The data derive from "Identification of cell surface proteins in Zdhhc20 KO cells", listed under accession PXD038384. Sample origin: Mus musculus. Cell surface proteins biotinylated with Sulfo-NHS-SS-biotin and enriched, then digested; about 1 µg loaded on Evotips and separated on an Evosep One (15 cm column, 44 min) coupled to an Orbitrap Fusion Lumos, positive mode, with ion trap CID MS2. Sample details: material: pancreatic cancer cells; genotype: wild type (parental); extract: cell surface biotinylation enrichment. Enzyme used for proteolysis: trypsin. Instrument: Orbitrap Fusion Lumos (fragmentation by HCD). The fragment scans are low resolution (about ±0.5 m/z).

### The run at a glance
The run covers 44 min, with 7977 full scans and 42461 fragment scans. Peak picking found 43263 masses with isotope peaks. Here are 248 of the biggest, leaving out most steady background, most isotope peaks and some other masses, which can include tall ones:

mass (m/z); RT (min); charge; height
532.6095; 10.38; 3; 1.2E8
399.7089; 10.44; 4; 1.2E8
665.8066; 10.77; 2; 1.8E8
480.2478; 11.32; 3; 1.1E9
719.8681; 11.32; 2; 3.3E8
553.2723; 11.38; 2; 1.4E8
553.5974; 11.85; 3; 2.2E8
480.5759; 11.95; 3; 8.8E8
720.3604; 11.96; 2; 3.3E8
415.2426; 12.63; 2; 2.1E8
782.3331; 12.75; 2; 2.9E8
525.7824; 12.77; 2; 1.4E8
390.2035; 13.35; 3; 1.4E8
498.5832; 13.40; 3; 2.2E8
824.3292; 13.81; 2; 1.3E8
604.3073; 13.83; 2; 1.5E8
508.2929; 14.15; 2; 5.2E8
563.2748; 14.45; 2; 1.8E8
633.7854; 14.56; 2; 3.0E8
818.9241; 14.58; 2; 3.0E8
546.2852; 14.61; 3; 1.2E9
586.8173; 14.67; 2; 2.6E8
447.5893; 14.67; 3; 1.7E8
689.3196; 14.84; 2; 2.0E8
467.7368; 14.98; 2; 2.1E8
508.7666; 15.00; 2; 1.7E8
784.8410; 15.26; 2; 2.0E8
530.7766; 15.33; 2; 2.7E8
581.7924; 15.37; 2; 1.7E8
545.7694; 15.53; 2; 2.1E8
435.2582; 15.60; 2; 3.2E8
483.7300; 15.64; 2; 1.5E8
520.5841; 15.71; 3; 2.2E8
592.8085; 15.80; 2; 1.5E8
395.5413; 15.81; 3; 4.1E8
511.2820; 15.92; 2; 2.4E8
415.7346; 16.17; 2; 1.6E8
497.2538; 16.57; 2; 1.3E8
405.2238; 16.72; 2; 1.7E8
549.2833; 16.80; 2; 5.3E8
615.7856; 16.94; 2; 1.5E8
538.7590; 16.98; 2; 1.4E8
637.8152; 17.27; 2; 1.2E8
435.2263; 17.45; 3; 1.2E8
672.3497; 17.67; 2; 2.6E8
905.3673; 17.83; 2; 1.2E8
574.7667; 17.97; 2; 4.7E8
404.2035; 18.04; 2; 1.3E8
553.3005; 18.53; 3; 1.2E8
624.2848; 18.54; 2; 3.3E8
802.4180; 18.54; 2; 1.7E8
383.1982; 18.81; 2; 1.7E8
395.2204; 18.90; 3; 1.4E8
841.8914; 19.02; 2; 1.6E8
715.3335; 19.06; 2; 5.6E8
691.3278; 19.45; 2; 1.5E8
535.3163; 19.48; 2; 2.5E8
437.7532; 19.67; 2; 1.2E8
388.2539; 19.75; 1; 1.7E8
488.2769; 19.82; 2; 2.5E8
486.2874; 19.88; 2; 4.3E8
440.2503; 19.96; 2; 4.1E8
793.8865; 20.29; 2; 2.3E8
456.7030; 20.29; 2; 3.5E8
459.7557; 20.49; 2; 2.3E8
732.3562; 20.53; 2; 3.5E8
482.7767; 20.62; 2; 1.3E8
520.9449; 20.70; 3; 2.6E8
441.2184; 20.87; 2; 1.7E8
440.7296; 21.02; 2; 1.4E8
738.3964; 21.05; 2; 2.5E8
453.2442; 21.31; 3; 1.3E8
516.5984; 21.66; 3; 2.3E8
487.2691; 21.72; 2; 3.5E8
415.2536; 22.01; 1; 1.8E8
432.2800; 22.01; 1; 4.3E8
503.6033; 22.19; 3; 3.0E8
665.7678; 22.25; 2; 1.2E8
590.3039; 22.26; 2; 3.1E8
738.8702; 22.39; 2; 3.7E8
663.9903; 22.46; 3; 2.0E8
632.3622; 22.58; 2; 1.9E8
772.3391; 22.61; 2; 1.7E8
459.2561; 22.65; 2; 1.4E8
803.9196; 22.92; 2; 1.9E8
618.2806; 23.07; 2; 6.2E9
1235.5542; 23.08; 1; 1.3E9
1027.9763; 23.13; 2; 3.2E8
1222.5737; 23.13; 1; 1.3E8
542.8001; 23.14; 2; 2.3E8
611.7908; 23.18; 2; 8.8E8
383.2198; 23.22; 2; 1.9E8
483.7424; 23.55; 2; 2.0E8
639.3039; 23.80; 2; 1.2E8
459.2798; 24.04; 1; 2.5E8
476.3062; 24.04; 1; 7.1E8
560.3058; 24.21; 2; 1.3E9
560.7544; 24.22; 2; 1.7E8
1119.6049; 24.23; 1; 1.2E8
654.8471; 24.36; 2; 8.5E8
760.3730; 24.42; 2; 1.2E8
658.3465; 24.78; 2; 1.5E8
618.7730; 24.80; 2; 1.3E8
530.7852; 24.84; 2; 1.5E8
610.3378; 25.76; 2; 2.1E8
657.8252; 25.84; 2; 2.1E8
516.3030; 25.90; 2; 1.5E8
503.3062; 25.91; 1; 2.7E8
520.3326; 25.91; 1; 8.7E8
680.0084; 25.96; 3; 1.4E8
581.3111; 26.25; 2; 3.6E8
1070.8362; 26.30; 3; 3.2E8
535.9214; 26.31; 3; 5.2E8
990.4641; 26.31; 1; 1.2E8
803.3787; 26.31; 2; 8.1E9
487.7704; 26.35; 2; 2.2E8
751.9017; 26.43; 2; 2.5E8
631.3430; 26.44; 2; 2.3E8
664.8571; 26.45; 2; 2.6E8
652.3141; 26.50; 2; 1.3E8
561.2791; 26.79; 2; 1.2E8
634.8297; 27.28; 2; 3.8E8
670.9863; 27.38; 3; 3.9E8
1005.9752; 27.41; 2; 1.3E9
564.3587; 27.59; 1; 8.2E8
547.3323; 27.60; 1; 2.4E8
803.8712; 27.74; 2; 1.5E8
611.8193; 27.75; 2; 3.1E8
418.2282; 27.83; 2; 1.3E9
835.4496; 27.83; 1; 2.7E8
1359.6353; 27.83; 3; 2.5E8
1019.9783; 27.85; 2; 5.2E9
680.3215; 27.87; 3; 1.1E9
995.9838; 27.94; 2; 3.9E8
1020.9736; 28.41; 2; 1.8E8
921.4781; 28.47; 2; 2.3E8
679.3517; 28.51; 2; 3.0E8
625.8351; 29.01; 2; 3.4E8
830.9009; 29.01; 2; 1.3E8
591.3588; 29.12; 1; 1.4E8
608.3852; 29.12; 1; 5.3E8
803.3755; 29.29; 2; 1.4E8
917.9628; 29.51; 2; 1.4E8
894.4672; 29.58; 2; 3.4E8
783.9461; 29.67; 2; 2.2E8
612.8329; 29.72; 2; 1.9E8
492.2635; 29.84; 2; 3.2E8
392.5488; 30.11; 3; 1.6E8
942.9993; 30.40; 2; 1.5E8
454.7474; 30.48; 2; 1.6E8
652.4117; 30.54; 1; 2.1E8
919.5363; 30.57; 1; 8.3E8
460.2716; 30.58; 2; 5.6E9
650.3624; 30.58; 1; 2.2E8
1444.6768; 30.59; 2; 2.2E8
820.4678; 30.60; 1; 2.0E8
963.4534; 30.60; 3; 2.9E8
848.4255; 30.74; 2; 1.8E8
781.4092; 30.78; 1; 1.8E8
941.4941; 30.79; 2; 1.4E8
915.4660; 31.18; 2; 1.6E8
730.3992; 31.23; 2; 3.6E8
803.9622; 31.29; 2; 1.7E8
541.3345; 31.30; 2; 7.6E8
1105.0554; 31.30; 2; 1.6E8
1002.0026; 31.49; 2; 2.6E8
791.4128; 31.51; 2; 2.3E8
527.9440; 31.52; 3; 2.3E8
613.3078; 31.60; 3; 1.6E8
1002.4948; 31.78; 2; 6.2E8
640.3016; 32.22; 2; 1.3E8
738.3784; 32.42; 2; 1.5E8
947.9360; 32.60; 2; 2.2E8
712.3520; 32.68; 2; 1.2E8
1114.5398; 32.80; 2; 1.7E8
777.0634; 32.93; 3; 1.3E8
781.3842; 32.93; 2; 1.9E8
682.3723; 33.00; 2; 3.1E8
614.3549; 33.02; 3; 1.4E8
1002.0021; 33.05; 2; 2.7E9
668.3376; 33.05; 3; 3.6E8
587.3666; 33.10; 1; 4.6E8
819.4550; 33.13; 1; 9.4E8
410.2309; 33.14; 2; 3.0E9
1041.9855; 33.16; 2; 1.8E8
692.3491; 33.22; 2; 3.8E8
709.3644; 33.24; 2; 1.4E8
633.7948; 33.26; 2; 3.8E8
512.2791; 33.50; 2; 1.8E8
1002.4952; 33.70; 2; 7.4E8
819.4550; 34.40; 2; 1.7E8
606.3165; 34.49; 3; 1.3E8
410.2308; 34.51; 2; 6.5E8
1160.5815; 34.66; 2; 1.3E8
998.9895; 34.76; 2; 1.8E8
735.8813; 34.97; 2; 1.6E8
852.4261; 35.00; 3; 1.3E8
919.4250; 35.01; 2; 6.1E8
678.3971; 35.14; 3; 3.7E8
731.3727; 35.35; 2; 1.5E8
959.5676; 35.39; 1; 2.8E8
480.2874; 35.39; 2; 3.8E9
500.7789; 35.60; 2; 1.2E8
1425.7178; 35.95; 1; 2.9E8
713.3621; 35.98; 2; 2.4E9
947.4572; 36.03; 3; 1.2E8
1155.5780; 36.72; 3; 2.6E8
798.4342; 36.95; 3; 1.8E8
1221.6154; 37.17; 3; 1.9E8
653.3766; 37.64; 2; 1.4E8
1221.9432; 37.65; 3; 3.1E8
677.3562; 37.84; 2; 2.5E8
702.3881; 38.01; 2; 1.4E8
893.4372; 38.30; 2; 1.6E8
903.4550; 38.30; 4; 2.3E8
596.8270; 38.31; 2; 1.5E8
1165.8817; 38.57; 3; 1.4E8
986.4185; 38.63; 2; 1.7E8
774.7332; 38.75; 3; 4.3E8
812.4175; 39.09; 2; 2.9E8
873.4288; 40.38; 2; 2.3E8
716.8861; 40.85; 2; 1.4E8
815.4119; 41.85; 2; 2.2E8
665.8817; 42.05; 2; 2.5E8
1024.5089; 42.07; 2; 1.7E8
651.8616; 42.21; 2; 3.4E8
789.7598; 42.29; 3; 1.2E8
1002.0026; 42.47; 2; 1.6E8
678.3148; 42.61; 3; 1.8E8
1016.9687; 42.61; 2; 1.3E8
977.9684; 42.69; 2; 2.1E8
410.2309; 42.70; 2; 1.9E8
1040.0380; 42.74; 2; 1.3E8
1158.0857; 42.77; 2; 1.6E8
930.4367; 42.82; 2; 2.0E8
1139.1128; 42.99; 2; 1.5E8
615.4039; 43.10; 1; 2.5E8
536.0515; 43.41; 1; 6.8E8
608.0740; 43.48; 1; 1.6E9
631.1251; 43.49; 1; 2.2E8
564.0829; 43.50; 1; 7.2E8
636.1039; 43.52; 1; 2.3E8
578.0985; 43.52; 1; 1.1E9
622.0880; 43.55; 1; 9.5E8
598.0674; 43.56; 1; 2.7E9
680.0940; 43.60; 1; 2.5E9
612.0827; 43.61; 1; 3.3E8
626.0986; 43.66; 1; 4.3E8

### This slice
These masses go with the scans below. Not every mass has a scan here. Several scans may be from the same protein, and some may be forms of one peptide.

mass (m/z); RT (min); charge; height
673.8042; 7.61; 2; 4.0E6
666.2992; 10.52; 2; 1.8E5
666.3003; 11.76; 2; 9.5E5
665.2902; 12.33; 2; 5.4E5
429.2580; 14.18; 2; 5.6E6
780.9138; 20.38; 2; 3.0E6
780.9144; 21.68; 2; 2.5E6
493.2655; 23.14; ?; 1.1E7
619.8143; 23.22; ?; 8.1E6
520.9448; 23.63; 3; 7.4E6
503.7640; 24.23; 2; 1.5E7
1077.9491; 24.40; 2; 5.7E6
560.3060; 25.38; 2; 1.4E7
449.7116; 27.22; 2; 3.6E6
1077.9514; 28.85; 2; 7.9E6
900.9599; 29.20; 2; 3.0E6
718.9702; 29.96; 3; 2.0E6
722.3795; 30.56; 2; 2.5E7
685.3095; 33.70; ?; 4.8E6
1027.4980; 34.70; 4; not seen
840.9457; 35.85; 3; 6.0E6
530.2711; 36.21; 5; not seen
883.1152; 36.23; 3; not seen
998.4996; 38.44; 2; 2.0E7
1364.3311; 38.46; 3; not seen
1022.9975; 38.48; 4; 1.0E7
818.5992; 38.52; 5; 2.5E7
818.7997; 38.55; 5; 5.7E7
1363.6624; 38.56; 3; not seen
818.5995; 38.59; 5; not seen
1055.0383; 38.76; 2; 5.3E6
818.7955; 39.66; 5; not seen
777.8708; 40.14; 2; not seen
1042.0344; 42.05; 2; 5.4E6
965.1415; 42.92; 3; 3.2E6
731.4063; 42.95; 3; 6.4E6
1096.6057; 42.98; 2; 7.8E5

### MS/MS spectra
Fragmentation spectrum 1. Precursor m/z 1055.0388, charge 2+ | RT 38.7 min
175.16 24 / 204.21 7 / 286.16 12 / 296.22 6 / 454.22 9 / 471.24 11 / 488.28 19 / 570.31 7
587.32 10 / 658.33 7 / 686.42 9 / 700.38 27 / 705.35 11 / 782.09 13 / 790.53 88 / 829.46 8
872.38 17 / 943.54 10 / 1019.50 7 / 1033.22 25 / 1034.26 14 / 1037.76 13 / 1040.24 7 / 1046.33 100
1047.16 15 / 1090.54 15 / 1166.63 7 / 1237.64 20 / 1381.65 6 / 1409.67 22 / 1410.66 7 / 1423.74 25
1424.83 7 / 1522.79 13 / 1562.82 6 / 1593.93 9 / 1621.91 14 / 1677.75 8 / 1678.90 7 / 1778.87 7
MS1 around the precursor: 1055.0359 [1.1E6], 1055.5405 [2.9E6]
Peptide call: LSLTDRGEFFNELVGQQR (confidence 99%)
Source protein: Integrin beta-1 (Itgb1, P09055)
Fragment ions:
ion	m/z
y1	175.16
a3 or y2-NH3	286.16
b3-H2O	296.22
y4-NH3	471.24
y4	488.28
y5-NH3	570.31
y5	587.32
a6	658.33
b6	686.42
y6	700.38
b12++	705.35
y13++	790.53
y7	829.46
b8	872.38
y8	943.54
b9	1019.50
precursor-H2O++	1046.33
y9	1090.54
b10	1166.63
y10	1237.64
a12	1381.65
b12	1409.67
b12 iso1	1410.66
y12	1423.74
y12 iso1	1424.83
b13	1522.79
y13-NH3	1562.82
a14	1593.93
b14	1621.91
y14-NH3	1677.75
b15	1678.90
y15-NH3	1778.87

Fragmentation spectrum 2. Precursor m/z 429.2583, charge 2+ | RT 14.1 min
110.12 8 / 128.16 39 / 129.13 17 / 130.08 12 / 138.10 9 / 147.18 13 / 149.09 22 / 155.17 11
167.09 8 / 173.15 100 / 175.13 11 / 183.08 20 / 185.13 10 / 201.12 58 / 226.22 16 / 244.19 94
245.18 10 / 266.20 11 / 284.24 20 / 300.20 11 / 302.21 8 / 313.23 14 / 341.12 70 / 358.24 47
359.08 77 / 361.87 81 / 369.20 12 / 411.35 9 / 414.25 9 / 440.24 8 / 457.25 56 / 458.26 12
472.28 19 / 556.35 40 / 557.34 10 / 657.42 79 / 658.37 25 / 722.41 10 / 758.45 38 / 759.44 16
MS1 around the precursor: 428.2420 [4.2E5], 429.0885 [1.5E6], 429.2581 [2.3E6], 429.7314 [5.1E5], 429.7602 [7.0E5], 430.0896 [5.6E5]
Peptide call: VTTVVNPK (confidence 99%)
Source protein: Integrin beta-1 (Itgb1, P09055)
Fragment ions:
ion	m/z
y1	147.18
a2	173.15
b2-H2O	183.08
b2	201.12
y2-H2O	226.22
y2	244.19
b3-H2O	284.24
b3	302.21
y3	358.24
y4-NH3	440.24
y4	457.25
y4 iso1	458.26
y5	556.35
y5 iso1	557.34
y6	657.42
y6 iso1	658.37
y7	758.45
y7 iso1	759.44

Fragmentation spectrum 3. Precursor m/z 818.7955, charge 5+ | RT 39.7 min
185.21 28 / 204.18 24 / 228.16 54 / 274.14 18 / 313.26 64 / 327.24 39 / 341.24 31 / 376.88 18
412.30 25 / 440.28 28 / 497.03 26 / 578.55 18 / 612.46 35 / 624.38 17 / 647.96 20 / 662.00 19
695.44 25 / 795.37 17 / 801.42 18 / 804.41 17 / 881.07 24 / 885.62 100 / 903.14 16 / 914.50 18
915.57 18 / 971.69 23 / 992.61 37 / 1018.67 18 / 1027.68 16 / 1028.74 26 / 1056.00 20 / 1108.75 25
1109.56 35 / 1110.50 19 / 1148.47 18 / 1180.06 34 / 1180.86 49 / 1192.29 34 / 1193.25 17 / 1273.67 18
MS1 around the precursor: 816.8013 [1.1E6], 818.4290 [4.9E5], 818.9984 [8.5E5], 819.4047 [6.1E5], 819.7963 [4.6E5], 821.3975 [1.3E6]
Peptide call: LGGIVLPNDGQCHLEN[Deamidated]NVYTMSHYYDYPSIAHLVQK (confidence 20%); alternatively LGGIVLPNDGQCHLENN[Deamidated]VYTMSHYYDYPSIAHLVQK (confidence 20%); alternatively LGGIVLPN[Deamidated]DGQCHLENNVYTMSHYYDYPSIAHLVQK (confidence 20%); alternatively LGGIVLPNDGQ[Deamidated]CHLENNVYTMSHYYDYPSIAHLVQK (confidence 10%)
Source protein: Integrin beta-1 (Itgb1, P09055), if the peptide is right
Fragment ions under the best match:
ion	m/z
b3	228.16
b4	341.24
a5	412.30
b5	440.28
y9++	497.03
y10++	578.55
y5	624.38
y6	695.44
y9	992.61
y18++	1108.75
y28+++	1109.56
y30+++	1180.06

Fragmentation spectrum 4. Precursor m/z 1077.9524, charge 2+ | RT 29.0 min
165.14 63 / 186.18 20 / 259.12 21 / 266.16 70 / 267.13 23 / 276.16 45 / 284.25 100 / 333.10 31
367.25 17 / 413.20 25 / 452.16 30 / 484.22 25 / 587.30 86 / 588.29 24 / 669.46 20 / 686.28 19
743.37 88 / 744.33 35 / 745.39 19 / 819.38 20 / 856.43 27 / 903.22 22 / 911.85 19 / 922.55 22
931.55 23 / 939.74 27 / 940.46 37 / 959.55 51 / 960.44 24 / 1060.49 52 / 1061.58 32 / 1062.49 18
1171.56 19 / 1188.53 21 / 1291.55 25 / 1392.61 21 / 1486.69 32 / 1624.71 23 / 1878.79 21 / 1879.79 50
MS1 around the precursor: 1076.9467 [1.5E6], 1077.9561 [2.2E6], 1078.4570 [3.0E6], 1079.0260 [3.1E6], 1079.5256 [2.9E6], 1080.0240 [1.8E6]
Peptide call: FQGPTCETCQTCLGVCAEHK (confidence 99%)
Source protein: Integrin beta-1 (Itgb1, P09055)
Fragment ions:
ion	m/z
b2-NH3	259.12
y2-H2O	266.16
b2	276.16
y2	284.25
b3	333.10
y3 or b4-NH3	413.20
y4	484.22
y5	587.30
y5 iso1	588.29
y6	686.28
y7	743.37
y7 iso1	744.33
y8	856.43
y17++	911.85
y18-H2O++	931.55
y18++	940.46
y9	959.55
y9 iso1	960.44
y10	1060.49
y10 iso1	1061.58
y11-NH3	1171.56
y11	1188.53
y12	1291.55
y13	1392.61
y15	1624.71
y18	1879.79

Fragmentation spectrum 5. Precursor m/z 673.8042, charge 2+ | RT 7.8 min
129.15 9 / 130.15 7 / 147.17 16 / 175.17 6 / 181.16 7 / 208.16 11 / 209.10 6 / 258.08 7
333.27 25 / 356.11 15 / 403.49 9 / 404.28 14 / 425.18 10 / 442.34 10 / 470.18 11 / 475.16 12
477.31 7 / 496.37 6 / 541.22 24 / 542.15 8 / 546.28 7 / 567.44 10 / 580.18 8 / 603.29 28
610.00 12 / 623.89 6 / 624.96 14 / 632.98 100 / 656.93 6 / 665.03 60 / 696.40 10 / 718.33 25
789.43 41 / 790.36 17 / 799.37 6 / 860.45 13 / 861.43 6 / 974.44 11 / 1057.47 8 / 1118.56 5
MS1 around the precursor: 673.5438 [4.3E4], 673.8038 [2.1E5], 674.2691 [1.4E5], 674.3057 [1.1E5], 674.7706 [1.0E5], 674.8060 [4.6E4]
Peptide call: QPM[Oxidation]NAADGAAAGEK (confidence 99%)
Source protein: Amino acid transporter heavy chain SLC3A2 (Slc3a2, P10852)
Fragment ions:
ion	m/z
y1-H2O	129.15
y1	147.17
b2-H2O	208.16
y2-H2O	258.08
y3	333.27
b3-NH3	356.11
y4	404.28
b4-NH3	470.18
y5	475.16
b5-NH3	541.22
b5-NH3 iso1	542.15
y6	546.28
y7	603.29
y13++	610.00
precursor-H2O++	665.03
y8	718.33
y9	789.43
y9 iso1	790.36
y10	860.45
y10 iso1	861.43
y11	974.44

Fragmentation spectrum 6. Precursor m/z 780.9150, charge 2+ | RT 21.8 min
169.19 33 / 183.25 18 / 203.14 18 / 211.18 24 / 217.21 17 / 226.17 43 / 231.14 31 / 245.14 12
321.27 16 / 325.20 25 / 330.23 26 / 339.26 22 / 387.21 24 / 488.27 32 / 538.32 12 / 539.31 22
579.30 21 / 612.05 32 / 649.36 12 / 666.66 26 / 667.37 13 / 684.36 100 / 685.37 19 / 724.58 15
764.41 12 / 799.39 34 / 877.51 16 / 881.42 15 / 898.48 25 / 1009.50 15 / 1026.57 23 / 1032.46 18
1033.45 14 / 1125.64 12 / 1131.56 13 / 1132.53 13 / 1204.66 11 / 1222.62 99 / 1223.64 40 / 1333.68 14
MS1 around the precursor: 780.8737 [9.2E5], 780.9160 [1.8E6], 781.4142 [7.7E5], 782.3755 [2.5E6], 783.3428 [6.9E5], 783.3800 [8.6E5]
Peptide call: LPQPVQVDPVTHCK (confidence 99%)
Source protein: Integrin beta-1 (Itgb1, P09055)
Fragment ions:
ion	m/z
a2	183.25
b2	211.18
b3-H2O	321.27
b3	339.26
y3	387.21
y4	488.27
y11++	612.05
y6-NH3	667.37
y6	684.36
y6 iso1	685.37
y13++	724.58
y7	799.39
b8	877.51
y8-NH3	881.42
y8	898.48
y9-NH3	1009.50
y9	1026.57
y10	1125.64
y11-H2O	1204.66
y11	1222.62
y11 iso1	1223.64
y12-NH3	1333.68

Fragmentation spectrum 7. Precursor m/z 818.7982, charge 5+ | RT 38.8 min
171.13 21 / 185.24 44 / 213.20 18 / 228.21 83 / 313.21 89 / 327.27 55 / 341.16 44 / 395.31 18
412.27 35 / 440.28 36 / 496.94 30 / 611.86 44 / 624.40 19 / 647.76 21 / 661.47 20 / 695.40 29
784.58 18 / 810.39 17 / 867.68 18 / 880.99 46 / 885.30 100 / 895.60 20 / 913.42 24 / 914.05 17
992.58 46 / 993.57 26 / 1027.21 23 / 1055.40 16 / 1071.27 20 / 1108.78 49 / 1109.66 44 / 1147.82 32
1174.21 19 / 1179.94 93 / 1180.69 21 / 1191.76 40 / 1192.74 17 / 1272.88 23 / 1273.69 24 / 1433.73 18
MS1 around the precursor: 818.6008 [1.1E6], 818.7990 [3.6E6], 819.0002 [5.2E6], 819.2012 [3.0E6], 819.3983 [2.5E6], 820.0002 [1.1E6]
Peptide call: LGGIVLPNDGQCHLENNVYTMSHYYDYPSIAHLVQK as its M+1 isotope (confidence 50%); alternatively LGGIVLPNDGQCHLEN[Deamidated]NVYTMSHYYDYPSIAHLVQK (confidence 15%); alternatively LGGIVLPNDGQCHLENN[Deamidated]VYTMSHYYDYPSIAHLVQK (confidence 10%); alternatively LGGIVLPN[Deamidated]DGQCHLENNVYTMSHYYDYPSIAHLVQK (confidence 5%)
Source protein: Integrin beta-1 (Itgb1, P09055)
Fragment ions under the best match:
ion	m/z
b2	171.13
b3	228.21
b4	341.16
a5	412.27
b5	440.28
y9++	496.94
y5	624.40
y6	695.40
y20+++	810.39
y14++	867.68
y8	895.60
y9	992.58
y9 iso1	993.57
y17++ or b27-H2O+++	1027.21
y27+++	1071.27
y18++	1108.78
y30+++	1179.94
y12	1433.73

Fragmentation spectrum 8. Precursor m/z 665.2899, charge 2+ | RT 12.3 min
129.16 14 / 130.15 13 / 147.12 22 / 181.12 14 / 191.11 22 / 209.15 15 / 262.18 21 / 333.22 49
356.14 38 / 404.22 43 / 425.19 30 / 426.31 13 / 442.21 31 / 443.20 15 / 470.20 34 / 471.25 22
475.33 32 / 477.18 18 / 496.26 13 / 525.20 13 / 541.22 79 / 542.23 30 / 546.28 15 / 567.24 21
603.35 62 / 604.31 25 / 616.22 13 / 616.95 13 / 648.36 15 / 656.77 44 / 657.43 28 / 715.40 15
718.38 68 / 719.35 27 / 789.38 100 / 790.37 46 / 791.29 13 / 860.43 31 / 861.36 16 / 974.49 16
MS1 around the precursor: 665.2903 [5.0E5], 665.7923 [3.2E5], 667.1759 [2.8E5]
Compared with scan 5, the neutral mass is about 17.03 Da lighter. The peaks in common include scan 5's y4, y5, y6, y7, y8, y9, y10 and y11.
Peptide call: [Gln->pyro-Glu]-QPM[Oxidation]NAADGAAAGEK (confidence 99%)
Source protein: Amino acid transporter heavy chain SLC3A2 (Slc3a2, P10852)
Fragment ions:
ion	m/z
y1-H2O	129.16
y1	147.12
a2	181.12
b2-H2O	191.11
b2	209.15
y3	333.22
b3	356.14
y4	404.22
a4	442.21
b4	470.20
y5	475.33
b5	541.22
b5 iso1	542.23
y6	546.28
y7	603.35
y7 iso1	604.31
precursor-H2O++	656.77
y8	718.38
y8 iso1	719.35
y9	789.38
y9 iso1	790.37
y10	860.43
y10 iso1	861.36
y11	974.49

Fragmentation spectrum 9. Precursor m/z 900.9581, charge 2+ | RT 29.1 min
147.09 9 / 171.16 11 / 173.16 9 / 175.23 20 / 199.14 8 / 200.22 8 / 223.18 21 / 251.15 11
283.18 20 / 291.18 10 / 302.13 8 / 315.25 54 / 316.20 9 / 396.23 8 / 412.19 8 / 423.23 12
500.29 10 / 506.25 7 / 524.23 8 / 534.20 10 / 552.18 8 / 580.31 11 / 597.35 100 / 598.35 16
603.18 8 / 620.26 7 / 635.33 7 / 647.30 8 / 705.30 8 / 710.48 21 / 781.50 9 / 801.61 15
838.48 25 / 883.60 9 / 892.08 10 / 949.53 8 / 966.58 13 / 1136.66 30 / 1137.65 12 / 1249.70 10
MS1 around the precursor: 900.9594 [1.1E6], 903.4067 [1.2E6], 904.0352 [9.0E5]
Peptide call: SYGDELGLQGALPGQPAK (confidence 99%)
Source protein: Amino acid transporter heavy chain SLC3A2 (Slc3a2, P10852)
Fragment ions:
ion	m/z
y1	147.09
a2	223.18
b2	251.15
b3-NH3	291.18
y3	315.25
b4	423.23
y5	500.29
a5	524.23
b5-H2O	534.20
b5	552.18
y6-NH3	580.31
y6	597.35
y6 iso1	598.35
b6-H2O	647.30
b7-NH3	705.30
y7	710.48
y8	781.50
y9	838.48
precursor-H2O++	892.08
y10-NH3	949.53
y10	966.58
y12	1136.66
y12 iso1	1137.65
y13	1249.70

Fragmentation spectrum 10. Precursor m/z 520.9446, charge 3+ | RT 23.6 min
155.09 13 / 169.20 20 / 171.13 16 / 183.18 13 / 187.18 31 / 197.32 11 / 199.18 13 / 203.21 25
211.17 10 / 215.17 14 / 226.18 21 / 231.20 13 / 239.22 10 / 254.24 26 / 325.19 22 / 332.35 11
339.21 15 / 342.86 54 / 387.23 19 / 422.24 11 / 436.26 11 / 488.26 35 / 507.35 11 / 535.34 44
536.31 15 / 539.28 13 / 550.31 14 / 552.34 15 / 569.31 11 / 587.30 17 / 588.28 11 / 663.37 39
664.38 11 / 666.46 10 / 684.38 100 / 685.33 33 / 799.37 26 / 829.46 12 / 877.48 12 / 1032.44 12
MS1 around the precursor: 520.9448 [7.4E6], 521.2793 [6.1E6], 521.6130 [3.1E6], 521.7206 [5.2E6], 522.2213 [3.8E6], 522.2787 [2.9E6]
Same neutral mass as scan 6, in a different charge state, but 2 min later. Shared peaks include scan 6's b2, b3, b8, y3, y4, y6 and y7.
Peptide call: LPQPVQVDPVTHCK (confidence 99%)
Source protein: Integrin beta-1 (Itgb1, P09055)
Fragment ions:
ion	m/z
a2	183.18
b2	211.17
b6++	332.35
b3	339.21
y6++ or y9+++	342.86
y3	387.23
b4	436.26
y4	488.26
a5	507.35
b5	535.34
b5 iso1	536.31
y5-H2O	569.31
y5	587.30
b6	663.37
b6 iso1	664.38
y6	684.38
y6 iso1	685.33
y7	799.37
b8	877.48

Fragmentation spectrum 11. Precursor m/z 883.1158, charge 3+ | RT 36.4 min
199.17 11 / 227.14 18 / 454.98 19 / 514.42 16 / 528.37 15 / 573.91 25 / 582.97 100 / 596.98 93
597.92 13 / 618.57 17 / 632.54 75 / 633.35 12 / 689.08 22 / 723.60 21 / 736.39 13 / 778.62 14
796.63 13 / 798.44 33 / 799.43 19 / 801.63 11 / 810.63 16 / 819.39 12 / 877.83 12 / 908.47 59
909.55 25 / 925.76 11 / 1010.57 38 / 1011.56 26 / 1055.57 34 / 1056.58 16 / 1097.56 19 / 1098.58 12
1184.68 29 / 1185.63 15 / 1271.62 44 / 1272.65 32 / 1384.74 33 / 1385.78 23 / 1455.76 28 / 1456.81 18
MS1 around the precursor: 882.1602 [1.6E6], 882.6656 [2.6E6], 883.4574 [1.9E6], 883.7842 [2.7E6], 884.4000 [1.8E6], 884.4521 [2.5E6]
Peptide call: ERSLLHGDFHALSSSPDLFSYIR (confidence 98%)
Source protein: Amino acid transporter heavy chain SLC3A2 (Slc3a2, P10852)
Fragment ions:
ion	m/z
b8++	454.98
b9++	528.37
b10++	596.98
b11++	632.54
b12++	689.08
b13-H2O++	723.60
b6	736.39
y6	798.44
y6 iso1	799.43
b15-H2O++	810.63
b15++	819.39
b8	908.47
b8 iso1	909.55
b17++	925.76
y8	1010.57
y8 iso1	1011.56
b9 or b19++	1055.57
y9	1097.56
y9 iso1	1098.58
y10	1184.68
y10 iso1	1185.63
y11	1271.62
y11 iso1	1272.65
y12	1384.74
y12 iso1	1385.78
y13	1455.76
y13 iso1	1456.81

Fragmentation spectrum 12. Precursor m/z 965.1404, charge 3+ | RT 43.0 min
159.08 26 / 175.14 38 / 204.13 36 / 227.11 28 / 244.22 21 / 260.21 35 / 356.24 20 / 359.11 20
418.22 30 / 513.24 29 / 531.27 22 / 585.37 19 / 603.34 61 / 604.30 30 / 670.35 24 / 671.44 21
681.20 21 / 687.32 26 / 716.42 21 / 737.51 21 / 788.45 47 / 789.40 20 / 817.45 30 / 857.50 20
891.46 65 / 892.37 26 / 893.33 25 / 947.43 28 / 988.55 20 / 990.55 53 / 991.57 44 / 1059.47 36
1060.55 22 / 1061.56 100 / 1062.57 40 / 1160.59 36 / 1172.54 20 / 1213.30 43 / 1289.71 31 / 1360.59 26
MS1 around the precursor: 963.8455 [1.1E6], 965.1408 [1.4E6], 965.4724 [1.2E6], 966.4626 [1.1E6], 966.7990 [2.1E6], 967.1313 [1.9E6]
Peptide call: ISGNLDSPEGGFDAIMQVAVCGSLIGWR as its M+1 isotope (confidence 90%)
Source protein: Integrin beta-1 (Itgb1, P09055)
Fragment ions:
ion	m/z
immonium W	159.08
y1	175.14
y3	418.22
y4-H2O	513.24
y4	531.27
b7-NH3	670.35
b14++	681.20
b7	687.32
b15++	737.51
y7	788.45
y7 iso1	789.40
y8	891.46
y8 iso1	892.37
y9	990.55
y10	1061.56
y10 iso1	1062.57
y11	1160.59
b24-H2O++	1172.54
b13	1289.71
b14	1360.59

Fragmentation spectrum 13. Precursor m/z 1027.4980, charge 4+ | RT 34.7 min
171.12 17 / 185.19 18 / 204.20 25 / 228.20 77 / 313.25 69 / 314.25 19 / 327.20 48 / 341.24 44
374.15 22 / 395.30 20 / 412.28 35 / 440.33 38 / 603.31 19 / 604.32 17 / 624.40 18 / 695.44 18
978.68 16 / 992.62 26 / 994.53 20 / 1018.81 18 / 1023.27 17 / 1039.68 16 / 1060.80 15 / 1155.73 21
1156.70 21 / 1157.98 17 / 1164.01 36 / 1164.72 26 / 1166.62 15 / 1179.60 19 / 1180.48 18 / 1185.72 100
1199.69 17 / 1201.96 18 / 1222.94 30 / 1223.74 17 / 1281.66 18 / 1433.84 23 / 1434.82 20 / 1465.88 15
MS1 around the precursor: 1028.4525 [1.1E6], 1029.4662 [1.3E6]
Peptide call: LGGIVLPNDGQCHLENNVYTM[Oxidation]SHYYDYPSIAHLVQK as its M+2 isotope (confidence 80%)
Source protein: Integrin beta-1 (Itgb1, P09055), if the peptide is right
Fragment ions:
ion	m/z
b2	171.12
b3	228.20
b4	341.24
y3	374.15
a5	412.28
b5	440.33
y5	624.40
y6	695.44
y9	992.62
b20-H2O++	1060.80
y10	1155.73
y31+++ or y20++	1222.94
y12	1433.84
y12 iso1	1434.82

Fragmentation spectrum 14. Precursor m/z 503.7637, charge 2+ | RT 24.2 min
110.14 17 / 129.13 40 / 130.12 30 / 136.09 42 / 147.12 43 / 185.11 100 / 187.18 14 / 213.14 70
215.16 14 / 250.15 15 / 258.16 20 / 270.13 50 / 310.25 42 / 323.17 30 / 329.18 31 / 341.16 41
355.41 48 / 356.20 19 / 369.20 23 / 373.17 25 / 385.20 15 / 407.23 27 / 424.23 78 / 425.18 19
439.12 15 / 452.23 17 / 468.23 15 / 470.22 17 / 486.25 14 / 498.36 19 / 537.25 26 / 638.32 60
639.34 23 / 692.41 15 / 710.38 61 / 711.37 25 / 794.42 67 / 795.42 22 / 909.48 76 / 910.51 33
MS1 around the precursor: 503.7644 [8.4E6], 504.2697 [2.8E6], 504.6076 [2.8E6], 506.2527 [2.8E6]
Peptide call: PDGVTINYK (confidence 99%)
Source protein: Integrin beta-1 (Itgb1, P09055)
Fragment ions:
ion	m/z
y1-H2O	129.13
immonium Y	136.09
y1	147.12
a2	185.11
b2	213.14
b3	270.13
y2	310.25
b4	369.20
y3-NH3	407.23
y3	424.23
y3 iso1	425.18
b5-H2O	452.23
b5	470.22
y4	537.25
y5	638.32
y5 iso1	639.34
y7	794.42
y7 iso1	795.42
y8	909.48
y8 iso1	910.51

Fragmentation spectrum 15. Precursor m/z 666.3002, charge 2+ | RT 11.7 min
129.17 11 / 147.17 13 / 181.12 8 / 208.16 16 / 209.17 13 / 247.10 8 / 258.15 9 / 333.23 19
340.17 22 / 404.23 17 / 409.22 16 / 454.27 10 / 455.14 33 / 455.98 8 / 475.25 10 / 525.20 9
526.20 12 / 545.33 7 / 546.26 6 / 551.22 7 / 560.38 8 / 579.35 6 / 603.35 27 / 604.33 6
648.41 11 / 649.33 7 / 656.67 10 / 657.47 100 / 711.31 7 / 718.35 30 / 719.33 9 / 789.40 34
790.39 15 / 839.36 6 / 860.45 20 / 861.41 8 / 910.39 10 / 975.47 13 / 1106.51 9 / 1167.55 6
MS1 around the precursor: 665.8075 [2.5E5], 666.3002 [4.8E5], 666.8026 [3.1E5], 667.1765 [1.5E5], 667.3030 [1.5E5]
Relative to scan 5, this peptide measures about 15.01 Da lighter. Shared peaks include that scan's y1, y3, y4, y5, y7, y8, y9 and y10.
Peptide call: QPMN[Deamidated]AADGAAAGEK (confidence 98%)
Source protein: Amino acid transporter heavy chain SLC3A2 (Slc3a2, P10852)
Fragment ions:
ion	m/z
y1-H2O	129.17
y1	147.17
b2-H2O	208.16
y2-H2O	258.15
y3	333.23
b3-NH3	340.17
y4	404.23
b4-H2O	454.27
b4-NH3	455.14
b4-NH3 iso1	455.98
y5	475.25
b5-H2O	525.20
b5-NH3	526.20
y7	603.35
y7 iso1	604.33
precursor-H2O++	657.47
b7-H2O	711.31
y8	718.35
y8 iso1	719.33
y9	789.40
y9 iso1	790.39
b9-H2O	839.36
y10	860.45
y10 iso1	861.41
b10-H2O	910.39
y11	975.47
y12	1106.51
b13-H2O	1167.55

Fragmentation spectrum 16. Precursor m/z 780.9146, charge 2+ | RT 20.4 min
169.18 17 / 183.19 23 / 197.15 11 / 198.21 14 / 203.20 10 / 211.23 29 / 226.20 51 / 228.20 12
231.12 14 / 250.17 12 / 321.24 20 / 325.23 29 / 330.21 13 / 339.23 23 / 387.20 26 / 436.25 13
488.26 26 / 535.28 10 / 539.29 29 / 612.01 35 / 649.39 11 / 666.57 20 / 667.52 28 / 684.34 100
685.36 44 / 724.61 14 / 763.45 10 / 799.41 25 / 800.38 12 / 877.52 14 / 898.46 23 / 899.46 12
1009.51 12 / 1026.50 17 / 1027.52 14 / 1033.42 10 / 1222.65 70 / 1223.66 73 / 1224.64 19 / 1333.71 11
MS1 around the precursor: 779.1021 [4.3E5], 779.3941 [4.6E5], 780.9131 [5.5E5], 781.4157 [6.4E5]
Same precursor as scan 6. Recurring here: scan 6's y4, y6, y7, y8, y9, y11, y11++ and y13++.
Peptide call: LPQPVQVDPVTHCK (confidence 99%)
Source protein: Integrin beta-1 (Itgb1, P09055)
Fragment ions:
ion	m/z
a2	183.19
b2	211.23
y2	250.17
b3-H2O	321.24
b3	339.23
y3	387.20
b4	436.25
y4	488.26
b5	535.28
y11++	612.01
y6	684.34
y6 iso1	685.36
y13++	724.61
y7	799.41
y7 iso1	800.38
b8	877.52
y8	898.46
y8 iso1	899.46
y9-NH3	1009.51
y9	1026.50
y9 iso1	1027.52
y11	1222.65
y12-NH3	1333.71

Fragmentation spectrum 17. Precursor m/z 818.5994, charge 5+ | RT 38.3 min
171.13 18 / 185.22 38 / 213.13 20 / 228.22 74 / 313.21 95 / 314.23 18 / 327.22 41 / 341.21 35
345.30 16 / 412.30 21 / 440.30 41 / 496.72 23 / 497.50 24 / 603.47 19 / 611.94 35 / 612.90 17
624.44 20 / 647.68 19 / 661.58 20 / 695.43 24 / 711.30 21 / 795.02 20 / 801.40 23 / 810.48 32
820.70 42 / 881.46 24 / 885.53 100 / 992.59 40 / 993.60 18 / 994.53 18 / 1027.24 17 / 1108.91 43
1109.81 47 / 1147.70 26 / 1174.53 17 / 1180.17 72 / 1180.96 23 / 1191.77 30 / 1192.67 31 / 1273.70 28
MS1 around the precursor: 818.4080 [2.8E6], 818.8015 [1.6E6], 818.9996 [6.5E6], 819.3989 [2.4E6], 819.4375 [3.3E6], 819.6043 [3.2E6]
Peptide call: LGGIVLPNDGQCHLENNVYTMSHYYDYPSIAHLVQK (confidence 90%)
Source protein: Integrin beta-1 (Itgb1, P09055)
Fragment ions:
ion	m/z
b2	171.13
b3	228.22
b4	341.21
a5	412.30
b5	440.30
y9++	496.72
y5	624.44
y6	695.43
y20+++	810.48
y9	992.59
y9 iso1	993.60
y17++ or b27-H2O+++	1027.24
y18++	1108.91

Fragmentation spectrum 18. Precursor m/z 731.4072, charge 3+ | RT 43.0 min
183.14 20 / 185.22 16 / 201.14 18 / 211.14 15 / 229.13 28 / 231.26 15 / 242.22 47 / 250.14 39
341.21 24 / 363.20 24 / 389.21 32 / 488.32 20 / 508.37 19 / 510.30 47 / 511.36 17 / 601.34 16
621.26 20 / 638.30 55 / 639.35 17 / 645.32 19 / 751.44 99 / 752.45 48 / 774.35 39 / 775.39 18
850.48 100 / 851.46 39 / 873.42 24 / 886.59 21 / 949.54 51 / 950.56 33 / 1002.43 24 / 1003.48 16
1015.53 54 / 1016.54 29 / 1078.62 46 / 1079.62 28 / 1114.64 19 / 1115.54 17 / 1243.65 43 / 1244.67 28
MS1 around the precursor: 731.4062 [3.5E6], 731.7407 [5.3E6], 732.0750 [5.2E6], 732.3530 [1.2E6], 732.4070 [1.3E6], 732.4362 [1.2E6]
Peptide call: IKPLGFTEEVEVVLQFICK (confidence 99%)
Source protein: Integrin beta-1 (Itgb1, P09055)
Fragment ions:
ion	m/z
b2	242.22
y2	250.14
y3	363.20
b9++	508.37
y4	510.30
y4 iso1	511.36
y5-NH3	621.26
y5	638.30
y11-NH3++ or y11-H2O++	645.32
y6	751.44
y6 iso1	752.45
y7	850.48
y7 iso1	851.46
b8	886.59
y8	949.54
y8 iso1	950.56
b9	1015.53
b9 iso1	1016.54
y9	1078.62
y9 iso1	1079.62
b10	1114.64
b11	1243.65
b11 iso1	1244.67

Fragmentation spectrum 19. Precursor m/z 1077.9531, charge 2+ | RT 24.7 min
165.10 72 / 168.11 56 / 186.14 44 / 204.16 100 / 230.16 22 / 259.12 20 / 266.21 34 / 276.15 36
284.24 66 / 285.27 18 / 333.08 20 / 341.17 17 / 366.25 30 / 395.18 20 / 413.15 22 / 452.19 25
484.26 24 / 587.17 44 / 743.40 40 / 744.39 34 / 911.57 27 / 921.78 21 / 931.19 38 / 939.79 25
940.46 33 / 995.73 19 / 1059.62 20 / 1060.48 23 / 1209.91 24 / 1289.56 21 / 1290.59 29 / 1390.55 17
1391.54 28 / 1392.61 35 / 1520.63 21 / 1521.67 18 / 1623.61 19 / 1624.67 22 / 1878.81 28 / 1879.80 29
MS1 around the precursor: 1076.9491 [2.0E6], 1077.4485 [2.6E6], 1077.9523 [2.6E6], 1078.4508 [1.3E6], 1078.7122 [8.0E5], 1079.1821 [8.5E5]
Same precursor as scan 4, but 4 min earlier. Shared peaks include that scan's y4, y5, y7, y10, y13, y15, y18 and y18++.
Peptide call: FQGPTCETCQTCLGVCAEHK (confidence 99%)
Source protein: Integrin beta-1 (Itgb1, P09055)
Fragment ions:
ion	m/z
b2-NH3	259.12
y2-H2O	266.21
b2	276.15
y2	284.24
b3	333.08
y3-H2O	395.18
b4-NH3 or y3	413.15
y4	484.26
y5	587.17
y7	743.40
y18++	940.46
y10	1060.48
y13	1392.61
y14	1521.67
y15	1624.67
y18	1879.80

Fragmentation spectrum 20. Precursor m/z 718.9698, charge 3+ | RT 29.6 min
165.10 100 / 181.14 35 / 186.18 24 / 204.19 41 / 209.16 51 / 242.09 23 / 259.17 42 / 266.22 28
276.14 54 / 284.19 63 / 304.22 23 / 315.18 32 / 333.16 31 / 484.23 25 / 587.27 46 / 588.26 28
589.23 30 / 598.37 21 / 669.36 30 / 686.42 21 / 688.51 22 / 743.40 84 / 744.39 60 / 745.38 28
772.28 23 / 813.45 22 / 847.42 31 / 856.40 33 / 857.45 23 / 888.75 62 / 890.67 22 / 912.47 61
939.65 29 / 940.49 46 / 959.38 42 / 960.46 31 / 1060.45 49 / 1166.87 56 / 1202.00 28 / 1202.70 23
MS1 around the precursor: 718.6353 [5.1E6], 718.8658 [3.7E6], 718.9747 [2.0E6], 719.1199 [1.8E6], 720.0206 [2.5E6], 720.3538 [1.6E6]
Same neutral mass as scan 4, in a different charge state. Shared peaks include scan 4's y4, y5, y6, y7, y8, y9, y10 and y18++.
Peptide call: FQGPTCETCQTCLGVCAEHK (confidence 90%)
Source protein: Integrin beta-1 (Itgb1, P09055)
Fragment ions:
ion	m/z
y2-H2O or b5++	266.22
b2	276.14
y2	284.19
b3-H2O	315.18
b3	333.16
y4	484.23
y5	587.27
y6	686.42
y7	743.40
y8	856.40
y8 iso1	857.45
y18++	940.49
y9	959.38
y9 iso1	960.46
y10	1060.45

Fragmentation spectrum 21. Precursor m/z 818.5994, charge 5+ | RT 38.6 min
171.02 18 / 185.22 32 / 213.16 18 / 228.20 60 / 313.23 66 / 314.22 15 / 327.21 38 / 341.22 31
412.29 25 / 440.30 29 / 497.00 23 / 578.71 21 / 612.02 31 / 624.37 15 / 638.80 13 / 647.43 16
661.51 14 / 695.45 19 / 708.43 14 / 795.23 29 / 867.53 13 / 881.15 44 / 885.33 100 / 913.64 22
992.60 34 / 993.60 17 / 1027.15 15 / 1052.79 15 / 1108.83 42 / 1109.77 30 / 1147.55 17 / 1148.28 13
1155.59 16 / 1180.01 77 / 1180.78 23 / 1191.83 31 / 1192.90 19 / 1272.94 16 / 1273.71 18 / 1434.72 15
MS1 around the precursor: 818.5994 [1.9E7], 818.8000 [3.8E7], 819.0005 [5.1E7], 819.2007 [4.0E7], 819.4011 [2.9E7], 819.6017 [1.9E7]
The same precursor as scan 17 and at about the same time. Recurring here: scan 17's b3, b4, b5, y5, y6, y9, y9++ and y18++.
Peptide call: LGGIVLPNDGQCHLENNVYTMSHYYDYPSIAHLVQK (confidence 90%)
Source protein: Integrin beta-1 (Itgb1, P09055)
Fragment ions:
ion	m/z
b2 or b4++	171.02
b3	228.20
b4	341.22
a5	412.29
b5	440.30
y9++	497.00
y5	624.37
y6	695.45
y14++	867.53
y9	992.60
y9 iso1	993.60
y17++	1027.15
y18++	1108.83
y29+++	1147.55
y10	1155.59
y30+++	1180.01

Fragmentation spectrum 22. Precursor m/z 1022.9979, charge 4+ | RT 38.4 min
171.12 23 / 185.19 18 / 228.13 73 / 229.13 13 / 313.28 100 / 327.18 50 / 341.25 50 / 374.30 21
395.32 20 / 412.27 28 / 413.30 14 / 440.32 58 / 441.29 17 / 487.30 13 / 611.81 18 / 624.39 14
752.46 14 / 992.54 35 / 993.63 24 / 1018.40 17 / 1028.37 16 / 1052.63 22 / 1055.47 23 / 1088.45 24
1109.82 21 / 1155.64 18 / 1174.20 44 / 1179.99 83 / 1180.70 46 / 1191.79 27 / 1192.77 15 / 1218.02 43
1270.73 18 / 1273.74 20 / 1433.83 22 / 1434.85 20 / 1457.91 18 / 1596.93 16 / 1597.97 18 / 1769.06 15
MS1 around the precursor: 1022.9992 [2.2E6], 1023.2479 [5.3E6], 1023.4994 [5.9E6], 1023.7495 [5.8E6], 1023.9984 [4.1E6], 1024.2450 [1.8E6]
The same neutral mass as scan 17, in a different charge state and at about the same time. The peaks in common include that scan's b2, b3, b4, b5, y5 and y9.
Peptide call: LGGIVLPNDGQCHLENNVYTMSHYYDYPSIAHLVQK (confidence 90%)
Source protein: Integrin beta-1 (Itgb1, P09055)
Fragment ions:
ion	m/z
b2	171.12
b3	228.13
b4	341.25
y3	374.30
a5	412.27
b5	440.32
b5 iso1	441.29
y4	487.30
y5	624.39
y9	992.54
y9 iso1	993.63
y10	1155.64
y30+++	1179.99
y11	1270.73
y12	1433.83
y12 iso1	1434.85
y13 or y27-H2O++	1596.93
b28++	1597.97
y30++	1769.06

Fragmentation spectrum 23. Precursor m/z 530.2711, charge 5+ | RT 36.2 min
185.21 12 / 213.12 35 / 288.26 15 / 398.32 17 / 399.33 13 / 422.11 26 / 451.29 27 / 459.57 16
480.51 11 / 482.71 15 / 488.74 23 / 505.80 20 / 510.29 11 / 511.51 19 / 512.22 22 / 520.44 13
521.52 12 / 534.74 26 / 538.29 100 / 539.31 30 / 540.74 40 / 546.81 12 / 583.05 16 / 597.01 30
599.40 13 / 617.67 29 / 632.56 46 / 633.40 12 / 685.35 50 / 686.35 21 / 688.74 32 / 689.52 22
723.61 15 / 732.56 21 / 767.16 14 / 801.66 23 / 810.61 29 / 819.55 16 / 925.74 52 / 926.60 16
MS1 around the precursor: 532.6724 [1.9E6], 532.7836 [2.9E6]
The same neutral mass as scan 11, at another charge and at about the same time. The peaks in common include that scan's b10++, b11++, b12++, b15++ and b17++.
Peptide call: ERSLLHGDFHALSSSPDLFSYIR (confidence 99%)
Source protein: Amino acid transporter heavy chain SLC3A2 (Slc3a2, P10852)
Fragment ions:
ion	m/z
y2	288.26
b11+++	422.11
y3	451.29
b13+++	488.74
y8++	505.80
y4	538.29
y4 iso1	539.31
b15+++	546.81
b10++	597.01
b5	599.40
b11++	632.56
y5	685.35
y5 iso1	686.35
b12++	688.74
b13-H2O++	723.61
b13++	732.56
b15-H2O++	810.61
b15++	819.55
b17++	925.74

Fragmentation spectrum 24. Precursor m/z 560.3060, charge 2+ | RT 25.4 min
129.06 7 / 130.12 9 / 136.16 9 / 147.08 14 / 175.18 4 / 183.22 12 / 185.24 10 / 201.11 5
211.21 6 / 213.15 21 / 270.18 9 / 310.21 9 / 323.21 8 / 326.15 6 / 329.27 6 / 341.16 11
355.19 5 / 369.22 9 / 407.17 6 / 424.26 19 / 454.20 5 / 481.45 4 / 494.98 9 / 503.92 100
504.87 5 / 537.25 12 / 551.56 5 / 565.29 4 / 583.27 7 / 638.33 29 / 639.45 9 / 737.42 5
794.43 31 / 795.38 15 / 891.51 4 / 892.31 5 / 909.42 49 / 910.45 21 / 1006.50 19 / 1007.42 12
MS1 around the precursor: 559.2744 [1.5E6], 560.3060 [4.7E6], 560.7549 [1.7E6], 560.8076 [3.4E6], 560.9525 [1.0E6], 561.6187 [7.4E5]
Compared with scan 14, this peptide measures about 113.08 Da heavier. The peaks in common include scan 14's y1, y2, y3, y4, y5, y7 and y8. Shifted by that mass: that scan's b2 to 326.15 (b3 here), b5 to 583.27 (b6 here).
Peptide call: LPDGVTINYK (confidence 99%)
Source protein: Integrin beta-1 (Itgb1, P09055)
Fragment ions:
ion	m/z
y1-H2O	129.06
y1-NH3	130.12
immonium Y	136.16
y1	147.08
a2	183.22
b2	211.21
y2	310.21
b3	326.15
a4	355.19
y6++	369.22
y3-NH3	407.17
y3	424.26
a5	454.20
y9-H2O++	494.98
y9++	503.92
y4	537.25
b6-H2O	565.29
b6	583.27
y5	638.33
y5 iso1	639.45
y6	737.42
y7	794.43
y7 iso1	795.38
y8-H2O	891.51
y8	909.42
y8 iso1	910.45
y9	1006.50
y9 iso1	1007.42

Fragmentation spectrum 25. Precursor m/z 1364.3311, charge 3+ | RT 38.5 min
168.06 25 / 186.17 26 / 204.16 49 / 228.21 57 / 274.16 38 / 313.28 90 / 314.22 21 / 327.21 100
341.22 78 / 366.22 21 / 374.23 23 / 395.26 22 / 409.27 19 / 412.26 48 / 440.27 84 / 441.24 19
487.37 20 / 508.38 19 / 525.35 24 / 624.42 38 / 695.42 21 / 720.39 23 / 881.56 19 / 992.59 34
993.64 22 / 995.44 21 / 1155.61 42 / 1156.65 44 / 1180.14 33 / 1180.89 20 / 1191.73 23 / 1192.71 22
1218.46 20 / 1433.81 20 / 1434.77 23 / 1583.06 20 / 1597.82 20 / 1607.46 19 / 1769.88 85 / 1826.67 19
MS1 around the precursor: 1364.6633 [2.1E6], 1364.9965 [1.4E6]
Peptide call: LGGIVLPNDGQCHLENNVYTMSHYYDYPSIAHLVQK as its M+2 isotope (confidence 85%)
Source protein: Integrin beta-1 (Itgb1, P09055)
Fragment ions:
ion	m/z
b3	228.21
b4	341.22
y3	374.23
a5	412.26
b5	440.27
b5 iso1	441.24
y4	487.37
a6	525.35
y5	624.42
y6	695.42
y9	992.59
y9 iso1	993.64
y10	1155.61
y12	1433.81
b28++	1597.82

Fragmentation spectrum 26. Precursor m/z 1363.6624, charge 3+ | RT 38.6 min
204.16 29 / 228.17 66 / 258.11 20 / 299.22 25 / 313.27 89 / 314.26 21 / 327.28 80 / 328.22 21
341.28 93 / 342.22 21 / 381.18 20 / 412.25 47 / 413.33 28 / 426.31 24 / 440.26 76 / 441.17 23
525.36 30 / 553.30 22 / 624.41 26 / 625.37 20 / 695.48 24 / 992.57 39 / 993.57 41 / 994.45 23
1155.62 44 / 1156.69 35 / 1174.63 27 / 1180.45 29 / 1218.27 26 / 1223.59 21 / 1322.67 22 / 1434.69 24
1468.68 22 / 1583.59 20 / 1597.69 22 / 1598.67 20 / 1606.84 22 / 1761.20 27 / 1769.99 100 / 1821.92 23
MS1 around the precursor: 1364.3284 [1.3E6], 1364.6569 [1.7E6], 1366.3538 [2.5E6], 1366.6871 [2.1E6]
Same neutral mass as scan 22, at another charge and at about the same time. Shared peaks include scan 22's b3, b4, b5, b28++, y5, y9 and y10.
Peptide call: LGGIVLPNDGQCHLENNVYTMSHYYDYPSIAHLVQK (confidence 90%)
Source protein: Integrin beta-1 (Itgb1, P09055)
Fragment ions:
ion	m/z
b3	228.17
y2-NH3	258.11
b4	341.28
b5	440.26
b5 iso1	441.17
a6	525.36
b6	553.30
y5	624.41
y6	695.48
y9	992.57
y10	1155.62
y10 iso1	1156.69
b28++	1597.69

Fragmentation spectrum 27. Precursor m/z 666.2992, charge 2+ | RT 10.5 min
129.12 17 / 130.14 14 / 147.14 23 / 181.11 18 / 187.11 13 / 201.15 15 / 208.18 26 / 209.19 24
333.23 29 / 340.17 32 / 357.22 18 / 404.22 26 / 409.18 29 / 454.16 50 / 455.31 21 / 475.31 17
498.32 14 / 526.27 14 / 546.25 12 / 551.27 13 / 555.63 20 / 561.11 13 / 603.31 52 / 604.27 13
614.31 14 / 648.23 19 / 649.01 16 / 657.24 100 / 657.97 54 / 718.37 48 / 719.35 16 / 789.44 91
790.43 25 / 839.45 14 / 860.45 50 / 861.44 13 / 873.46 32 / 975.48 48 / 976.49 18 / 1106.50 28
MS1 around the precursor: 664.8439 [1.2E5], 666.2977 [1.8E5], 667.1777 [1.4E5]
Same precursor as scan 15. The peaks in common include scan 15's y4, y5, y7, y8, y9, y10, y11 and y12.
Peptide call: QPMN[Deamidated]AADGAAAGEK (confidence 98%)
Source protein: Amino acid transporter heavy chain SLC3A2 (Slc3a2, P10852)
Fragment ions:
ion	m/z
y1-H2O	129.12
y1	147.14
b2-H2O	208.18
y3	333.23
b3-NH3	340.17
b3	357.22
y4	404.22
b4-H2O	454.16
b4-H2O iso1	455.31
y5	475.31
b5-NH3	526.27
y6	546.25
y7	603.31
y7 iso1	604.27
b6	614.31
precursor-H2O++	657.24
y8	718.37
y8 iso1	719.35
y9	789.44
y9 iso1	790.43
b9-H2O	839.45
y10	860.45
y10 iso1	861.44
y11	975.48
y11 iso1	976.49
y12	1106.50

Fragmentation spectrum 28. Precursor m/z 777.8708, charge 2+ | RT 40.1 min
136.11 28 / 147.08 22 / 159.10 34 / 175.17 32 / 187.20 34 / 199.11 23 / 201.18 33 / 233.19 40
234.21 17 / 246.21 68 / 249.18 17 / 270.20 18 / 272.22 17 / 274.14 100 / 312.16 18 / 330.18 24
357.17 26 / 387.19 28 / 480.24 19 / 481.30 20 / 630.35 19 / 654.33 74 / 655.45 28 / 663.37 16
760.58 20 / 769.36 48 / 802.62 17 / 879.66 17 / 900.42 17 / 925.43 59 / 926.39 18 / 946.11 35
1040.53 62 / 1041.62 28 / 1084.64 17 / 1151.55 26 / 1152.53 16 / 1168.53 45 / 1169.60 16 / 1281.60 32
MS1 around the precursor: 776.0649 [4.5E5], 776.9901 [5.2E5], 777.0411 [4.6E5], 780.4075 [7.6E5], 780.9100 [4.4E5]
Peptide call: SWLQDGVDGFQFR (confidence 99%)
Source protein: Amino acid transporter heavy chain SLC3A2 (Slc3a2, P10852)
Fragment ions:
ion	m/z
immonium W	159.10
y1	175.17
a2	246.21
b2	274.14
b3	387.19
b5	630.35
y5	654.33
y5 iso1	655.45
y6	769.36
y8	925.43
y8 iso1	926.39
y9	1040.53
y9 iso1	1041.62
y10-NH3	1151.55
y10-NH3 iso1	1152.53
y10	1168.53
y10 iso1	1169.60
y11	1281.60

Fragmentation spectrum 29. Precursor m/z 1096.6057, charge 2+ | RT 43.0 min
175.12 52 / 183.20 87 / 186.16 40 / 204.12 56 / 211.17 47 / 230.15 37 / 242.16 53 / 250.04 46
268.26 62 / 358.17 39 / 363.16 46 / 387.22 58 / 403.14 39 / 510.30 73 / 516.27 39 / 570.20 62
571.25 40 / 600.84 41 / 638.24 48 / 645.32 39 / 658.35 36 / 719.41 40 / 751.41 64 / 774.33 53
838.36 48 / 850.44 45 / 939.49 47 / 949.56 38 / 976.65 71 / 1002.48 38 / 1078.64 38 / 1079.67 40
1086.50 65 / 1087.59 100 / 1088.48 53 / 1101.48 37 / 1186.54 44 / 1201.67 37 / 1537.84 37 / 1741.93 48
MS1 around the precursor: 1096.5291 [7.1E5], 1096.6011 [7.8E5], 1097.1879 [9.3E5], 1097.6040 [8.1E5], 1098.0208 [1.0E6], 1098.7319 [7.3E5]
Same neutral mass as scan 18, at another charge and at about the same time. Recurring here: that scan's y2, y3, y4, y5, y6, y7, y8 and y9.
Peptide call: IKPLGFTEEVEVVLQFICK (confidence 99%)
Source protein: Integrin beta-1 (Itgb1, P09055)
Fragment ions:
ion	m/z
b2	242.16
y2	250.04
y3	363.16
y4	510.30
y5	638.24
y6	751.41
y7	850.44
y8	949.56
y9	1078.64
precursor-H2O++	1087.59
b14-NH3	1537.84

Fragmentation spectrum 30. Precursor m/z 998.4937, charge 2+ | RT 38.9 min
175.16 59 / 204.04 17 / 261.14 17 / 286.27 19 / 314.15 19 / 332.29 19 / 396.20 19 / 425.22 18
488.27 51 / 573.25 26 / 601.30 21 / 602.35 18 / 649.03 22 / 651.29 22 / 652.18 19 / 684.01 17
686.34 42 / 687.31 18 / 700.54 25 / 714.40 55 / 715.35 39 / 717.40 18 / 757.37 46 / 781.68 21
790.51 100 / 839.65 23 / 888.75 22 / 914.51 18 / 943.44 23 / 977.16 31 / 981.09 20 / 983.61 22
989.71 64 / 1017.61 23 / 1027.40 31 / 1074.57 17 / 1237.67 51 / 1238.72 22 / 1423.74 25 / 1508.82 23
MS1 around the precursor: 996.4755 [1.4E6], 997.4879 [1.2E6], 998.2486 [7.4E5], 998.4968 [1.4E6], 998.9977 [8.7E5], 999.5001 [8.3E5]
Relative to scan 1, the neutral mass is about 113.09 Da lighter. Recurring here: that scan's y1, y4, y6, y8, y10, y12 and y13++. Moved by the same mass, divided by the ion's charge: that scan's b6 to 573.25 (b5 here), b12++ to 649.03 (b11++ here), b14 to 1508.82 (b13 here).
Peptide call: SLTDRGEFFNELVGQQR (confidence 99%)
Source protein: Integrin beta-1 (Itgb1, P09055)
Fragment ions:
ion	m/z
y1	175.16
y2-NH3	286.27
y4	488.27
b5	573.25
b11++	649.03
y11++	684.01
y6	700.54
y13++	790.51
y8	943.44
precursor-H2O++	989.71
y10	1237.67
y10 iso1	1238.72
y12	1423.74
b13	1508.82

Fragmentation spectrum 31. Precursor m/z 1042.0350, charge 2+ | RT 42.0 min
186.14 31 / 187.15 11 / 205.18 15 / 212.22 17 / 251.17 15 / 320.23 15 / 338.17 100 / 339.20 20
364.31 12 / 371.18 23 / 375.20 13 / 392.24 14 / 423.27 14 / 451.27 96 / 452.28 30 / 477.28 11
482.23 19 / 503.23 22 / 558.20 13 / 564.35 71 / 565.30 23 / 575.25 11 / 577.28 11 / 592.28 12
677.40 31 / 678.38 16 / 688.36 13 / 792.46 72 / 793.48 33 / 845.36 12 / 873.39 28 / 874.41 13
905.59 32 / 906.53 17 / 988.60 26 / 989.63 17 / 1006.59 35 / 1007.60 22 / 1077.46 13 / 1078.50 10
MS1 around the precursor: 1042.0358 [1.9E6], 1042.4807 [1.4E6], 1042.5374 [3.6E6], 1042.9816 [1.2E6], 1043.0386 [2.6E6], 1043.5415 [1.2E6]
Peptide call: SIHIILDLTPNYQGQNAW (confidence 99%)
Source protein: Amino acid transporter heavy chain SLC3A2 (Slc3a2, P10852)
Fragment ions:
ion	m/z
y1	205.18
b3-H2O	320.23
b3	338.17
a4	423.27
b4	451.27
b4 iso1	452.28
y5-NH3	558.20
b5	564.35
b5 iso1	565.30
y5	575.25
b6	677.40
b6 iso1	678.38
b7	792.46
b7 iso1	793.48
b8	905.59
b8 iso1	906.53
b9-H2O	988.60
b9-H2O iso1	989.63
b9	1006.59
b9 iso1	1007.60
y9	1077.46
y9 iso1	1078.50

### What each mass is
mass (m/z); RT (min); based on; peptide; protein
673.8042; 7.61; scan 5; QPM[Oxidation]NAADGAAAGEK; Slc3a2
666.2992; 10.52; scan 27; QPMN[Deamidated]AADGAAAGEK; Slc3a2
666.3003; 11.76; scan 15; QPMN[Deamidated]AADGAAAGEK; Slc3a2
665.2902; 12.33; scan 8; [Gln->pyro-Glu]-QPM[Oxidation]NAADGAAAGEK; Slc3a2
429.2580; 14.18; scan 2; VTTVVNPK; Itgb1
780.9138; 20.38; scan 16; LPQPVQVDPVTHCK; Itgb1
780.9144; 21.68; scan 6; LPQPVQVDPVTHCK; Itgb1
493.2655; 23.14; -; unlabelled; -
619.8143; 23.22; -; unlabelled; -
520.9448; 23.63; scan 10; LPQPVQVDPVTHCK; Itgb1
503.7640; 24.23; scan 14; PDGVTINYK; Itgb1
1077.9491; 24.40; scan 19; FQGPTCETCQTCLGVCAEHK; Itgb1
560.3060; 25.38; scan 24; LPDGVTINYK; Itgb1
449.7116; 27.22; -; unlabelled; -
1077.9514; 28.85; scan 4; FQGPTCETCQTCLGVCAEHK; Itgb1
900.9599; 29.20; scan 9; SYGDELGLQGALPGQPAK; Slc3a2
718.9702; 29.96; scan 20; FQGPTCETCQTCLGVCAEHK; Itgb1
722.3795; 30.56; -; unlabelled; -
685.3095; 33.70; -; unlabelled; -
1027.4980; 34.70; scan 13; LGGIVLPNDGQCHLENNVYTM[Oxidation]SHYYDYPSIAHLVQK as its M+2 isotope (uncertain); Itgb1, if the peptide is right
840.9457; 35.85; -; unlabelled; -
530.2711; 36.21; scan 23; ERSLLHGDFHALSSSPDLFSYIR; Slc3a2
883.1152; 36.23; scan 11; ERSLLHGDFHALSSSPDLFSYIR; Slc3a2
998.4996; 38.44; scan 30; SLTDRGEFFNELVGQQR; Itgb1
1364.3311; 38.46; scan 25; LGGIVLPNDGQCHLENNVYTMSHYYDYPSIAHLVQK as its M+2 isotope; Itgb1
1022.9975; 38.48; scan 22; LGGIVLPNDGQCHLENNVYTMSHYYDYPSIAHLVQK; Itgb1
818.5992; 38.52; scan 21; LGGIVLPNDGQCHLENNVYTMSHYYDYPSIAHLVQK; Itgb1
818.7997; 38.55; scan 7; LGGIVLPNDGQCHLENNVYTMSHYYDYPSIAHLVQK as its M+1 isotope (modification uncertain); Itgb1
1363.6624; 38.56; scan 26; LGGIVLPNDGQCHLENNVYTMSHYYDYPSIAHLVQK; Itgb1
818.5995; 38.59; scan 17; LGGIVLPNDGQCHLENNVYTMSHYYDYPSIAHLVQK; Itgb1
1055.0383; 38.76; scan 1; LSLTDRGEFFNELVGQQR; Itgb1
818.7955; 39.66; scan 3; LGGIVLPNDGQCHLEN[Deamidated]NVYTMSHYYDYPSIAHLVQK (only a guess); Itgb1, if the peptide is right
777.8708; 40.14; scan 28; SWLQDGVDGFQFR; Slc3a2
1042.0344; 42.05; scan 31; SIHIILDLTPNYQGQNAW; Slc3a2
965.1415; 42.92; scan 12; ISGNLDSPEGGFDAIMQVAVCGSLIGWR as its M+1 isotope; Itgb1
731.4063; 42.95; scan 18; IKPLGFTEEVEVVLQFICK; Itgb1
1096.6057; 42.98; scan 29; IKPLGFTEEVEVVLQFICK; Itgb1

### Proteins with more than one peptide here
- Scans 1, 2, 4, 6, 7, 10, 12, 14, 16, 17, 18, 19, 20, 21, 22, 24, 25, 26, 29 and 30: 10 peptides of Integrin beta-1 (Itgb1, P09055). These scans cover residues 223-268, 290-325, 389-398, 445-463, 625-644, 679-692 and 787-794 of its 798 residues. Scans 3 and 13 may belong here too.
- Scans 5, 8, 9, 11, 15, 23, 27, 28 and 31: 5 peptides of Amino acid transporter heavy chain SLC3A2 (Slc3a2, P10852). These scans cover residues 22-35, 194-211, 230-242, 361-378 and 426-448 of its 526 residues.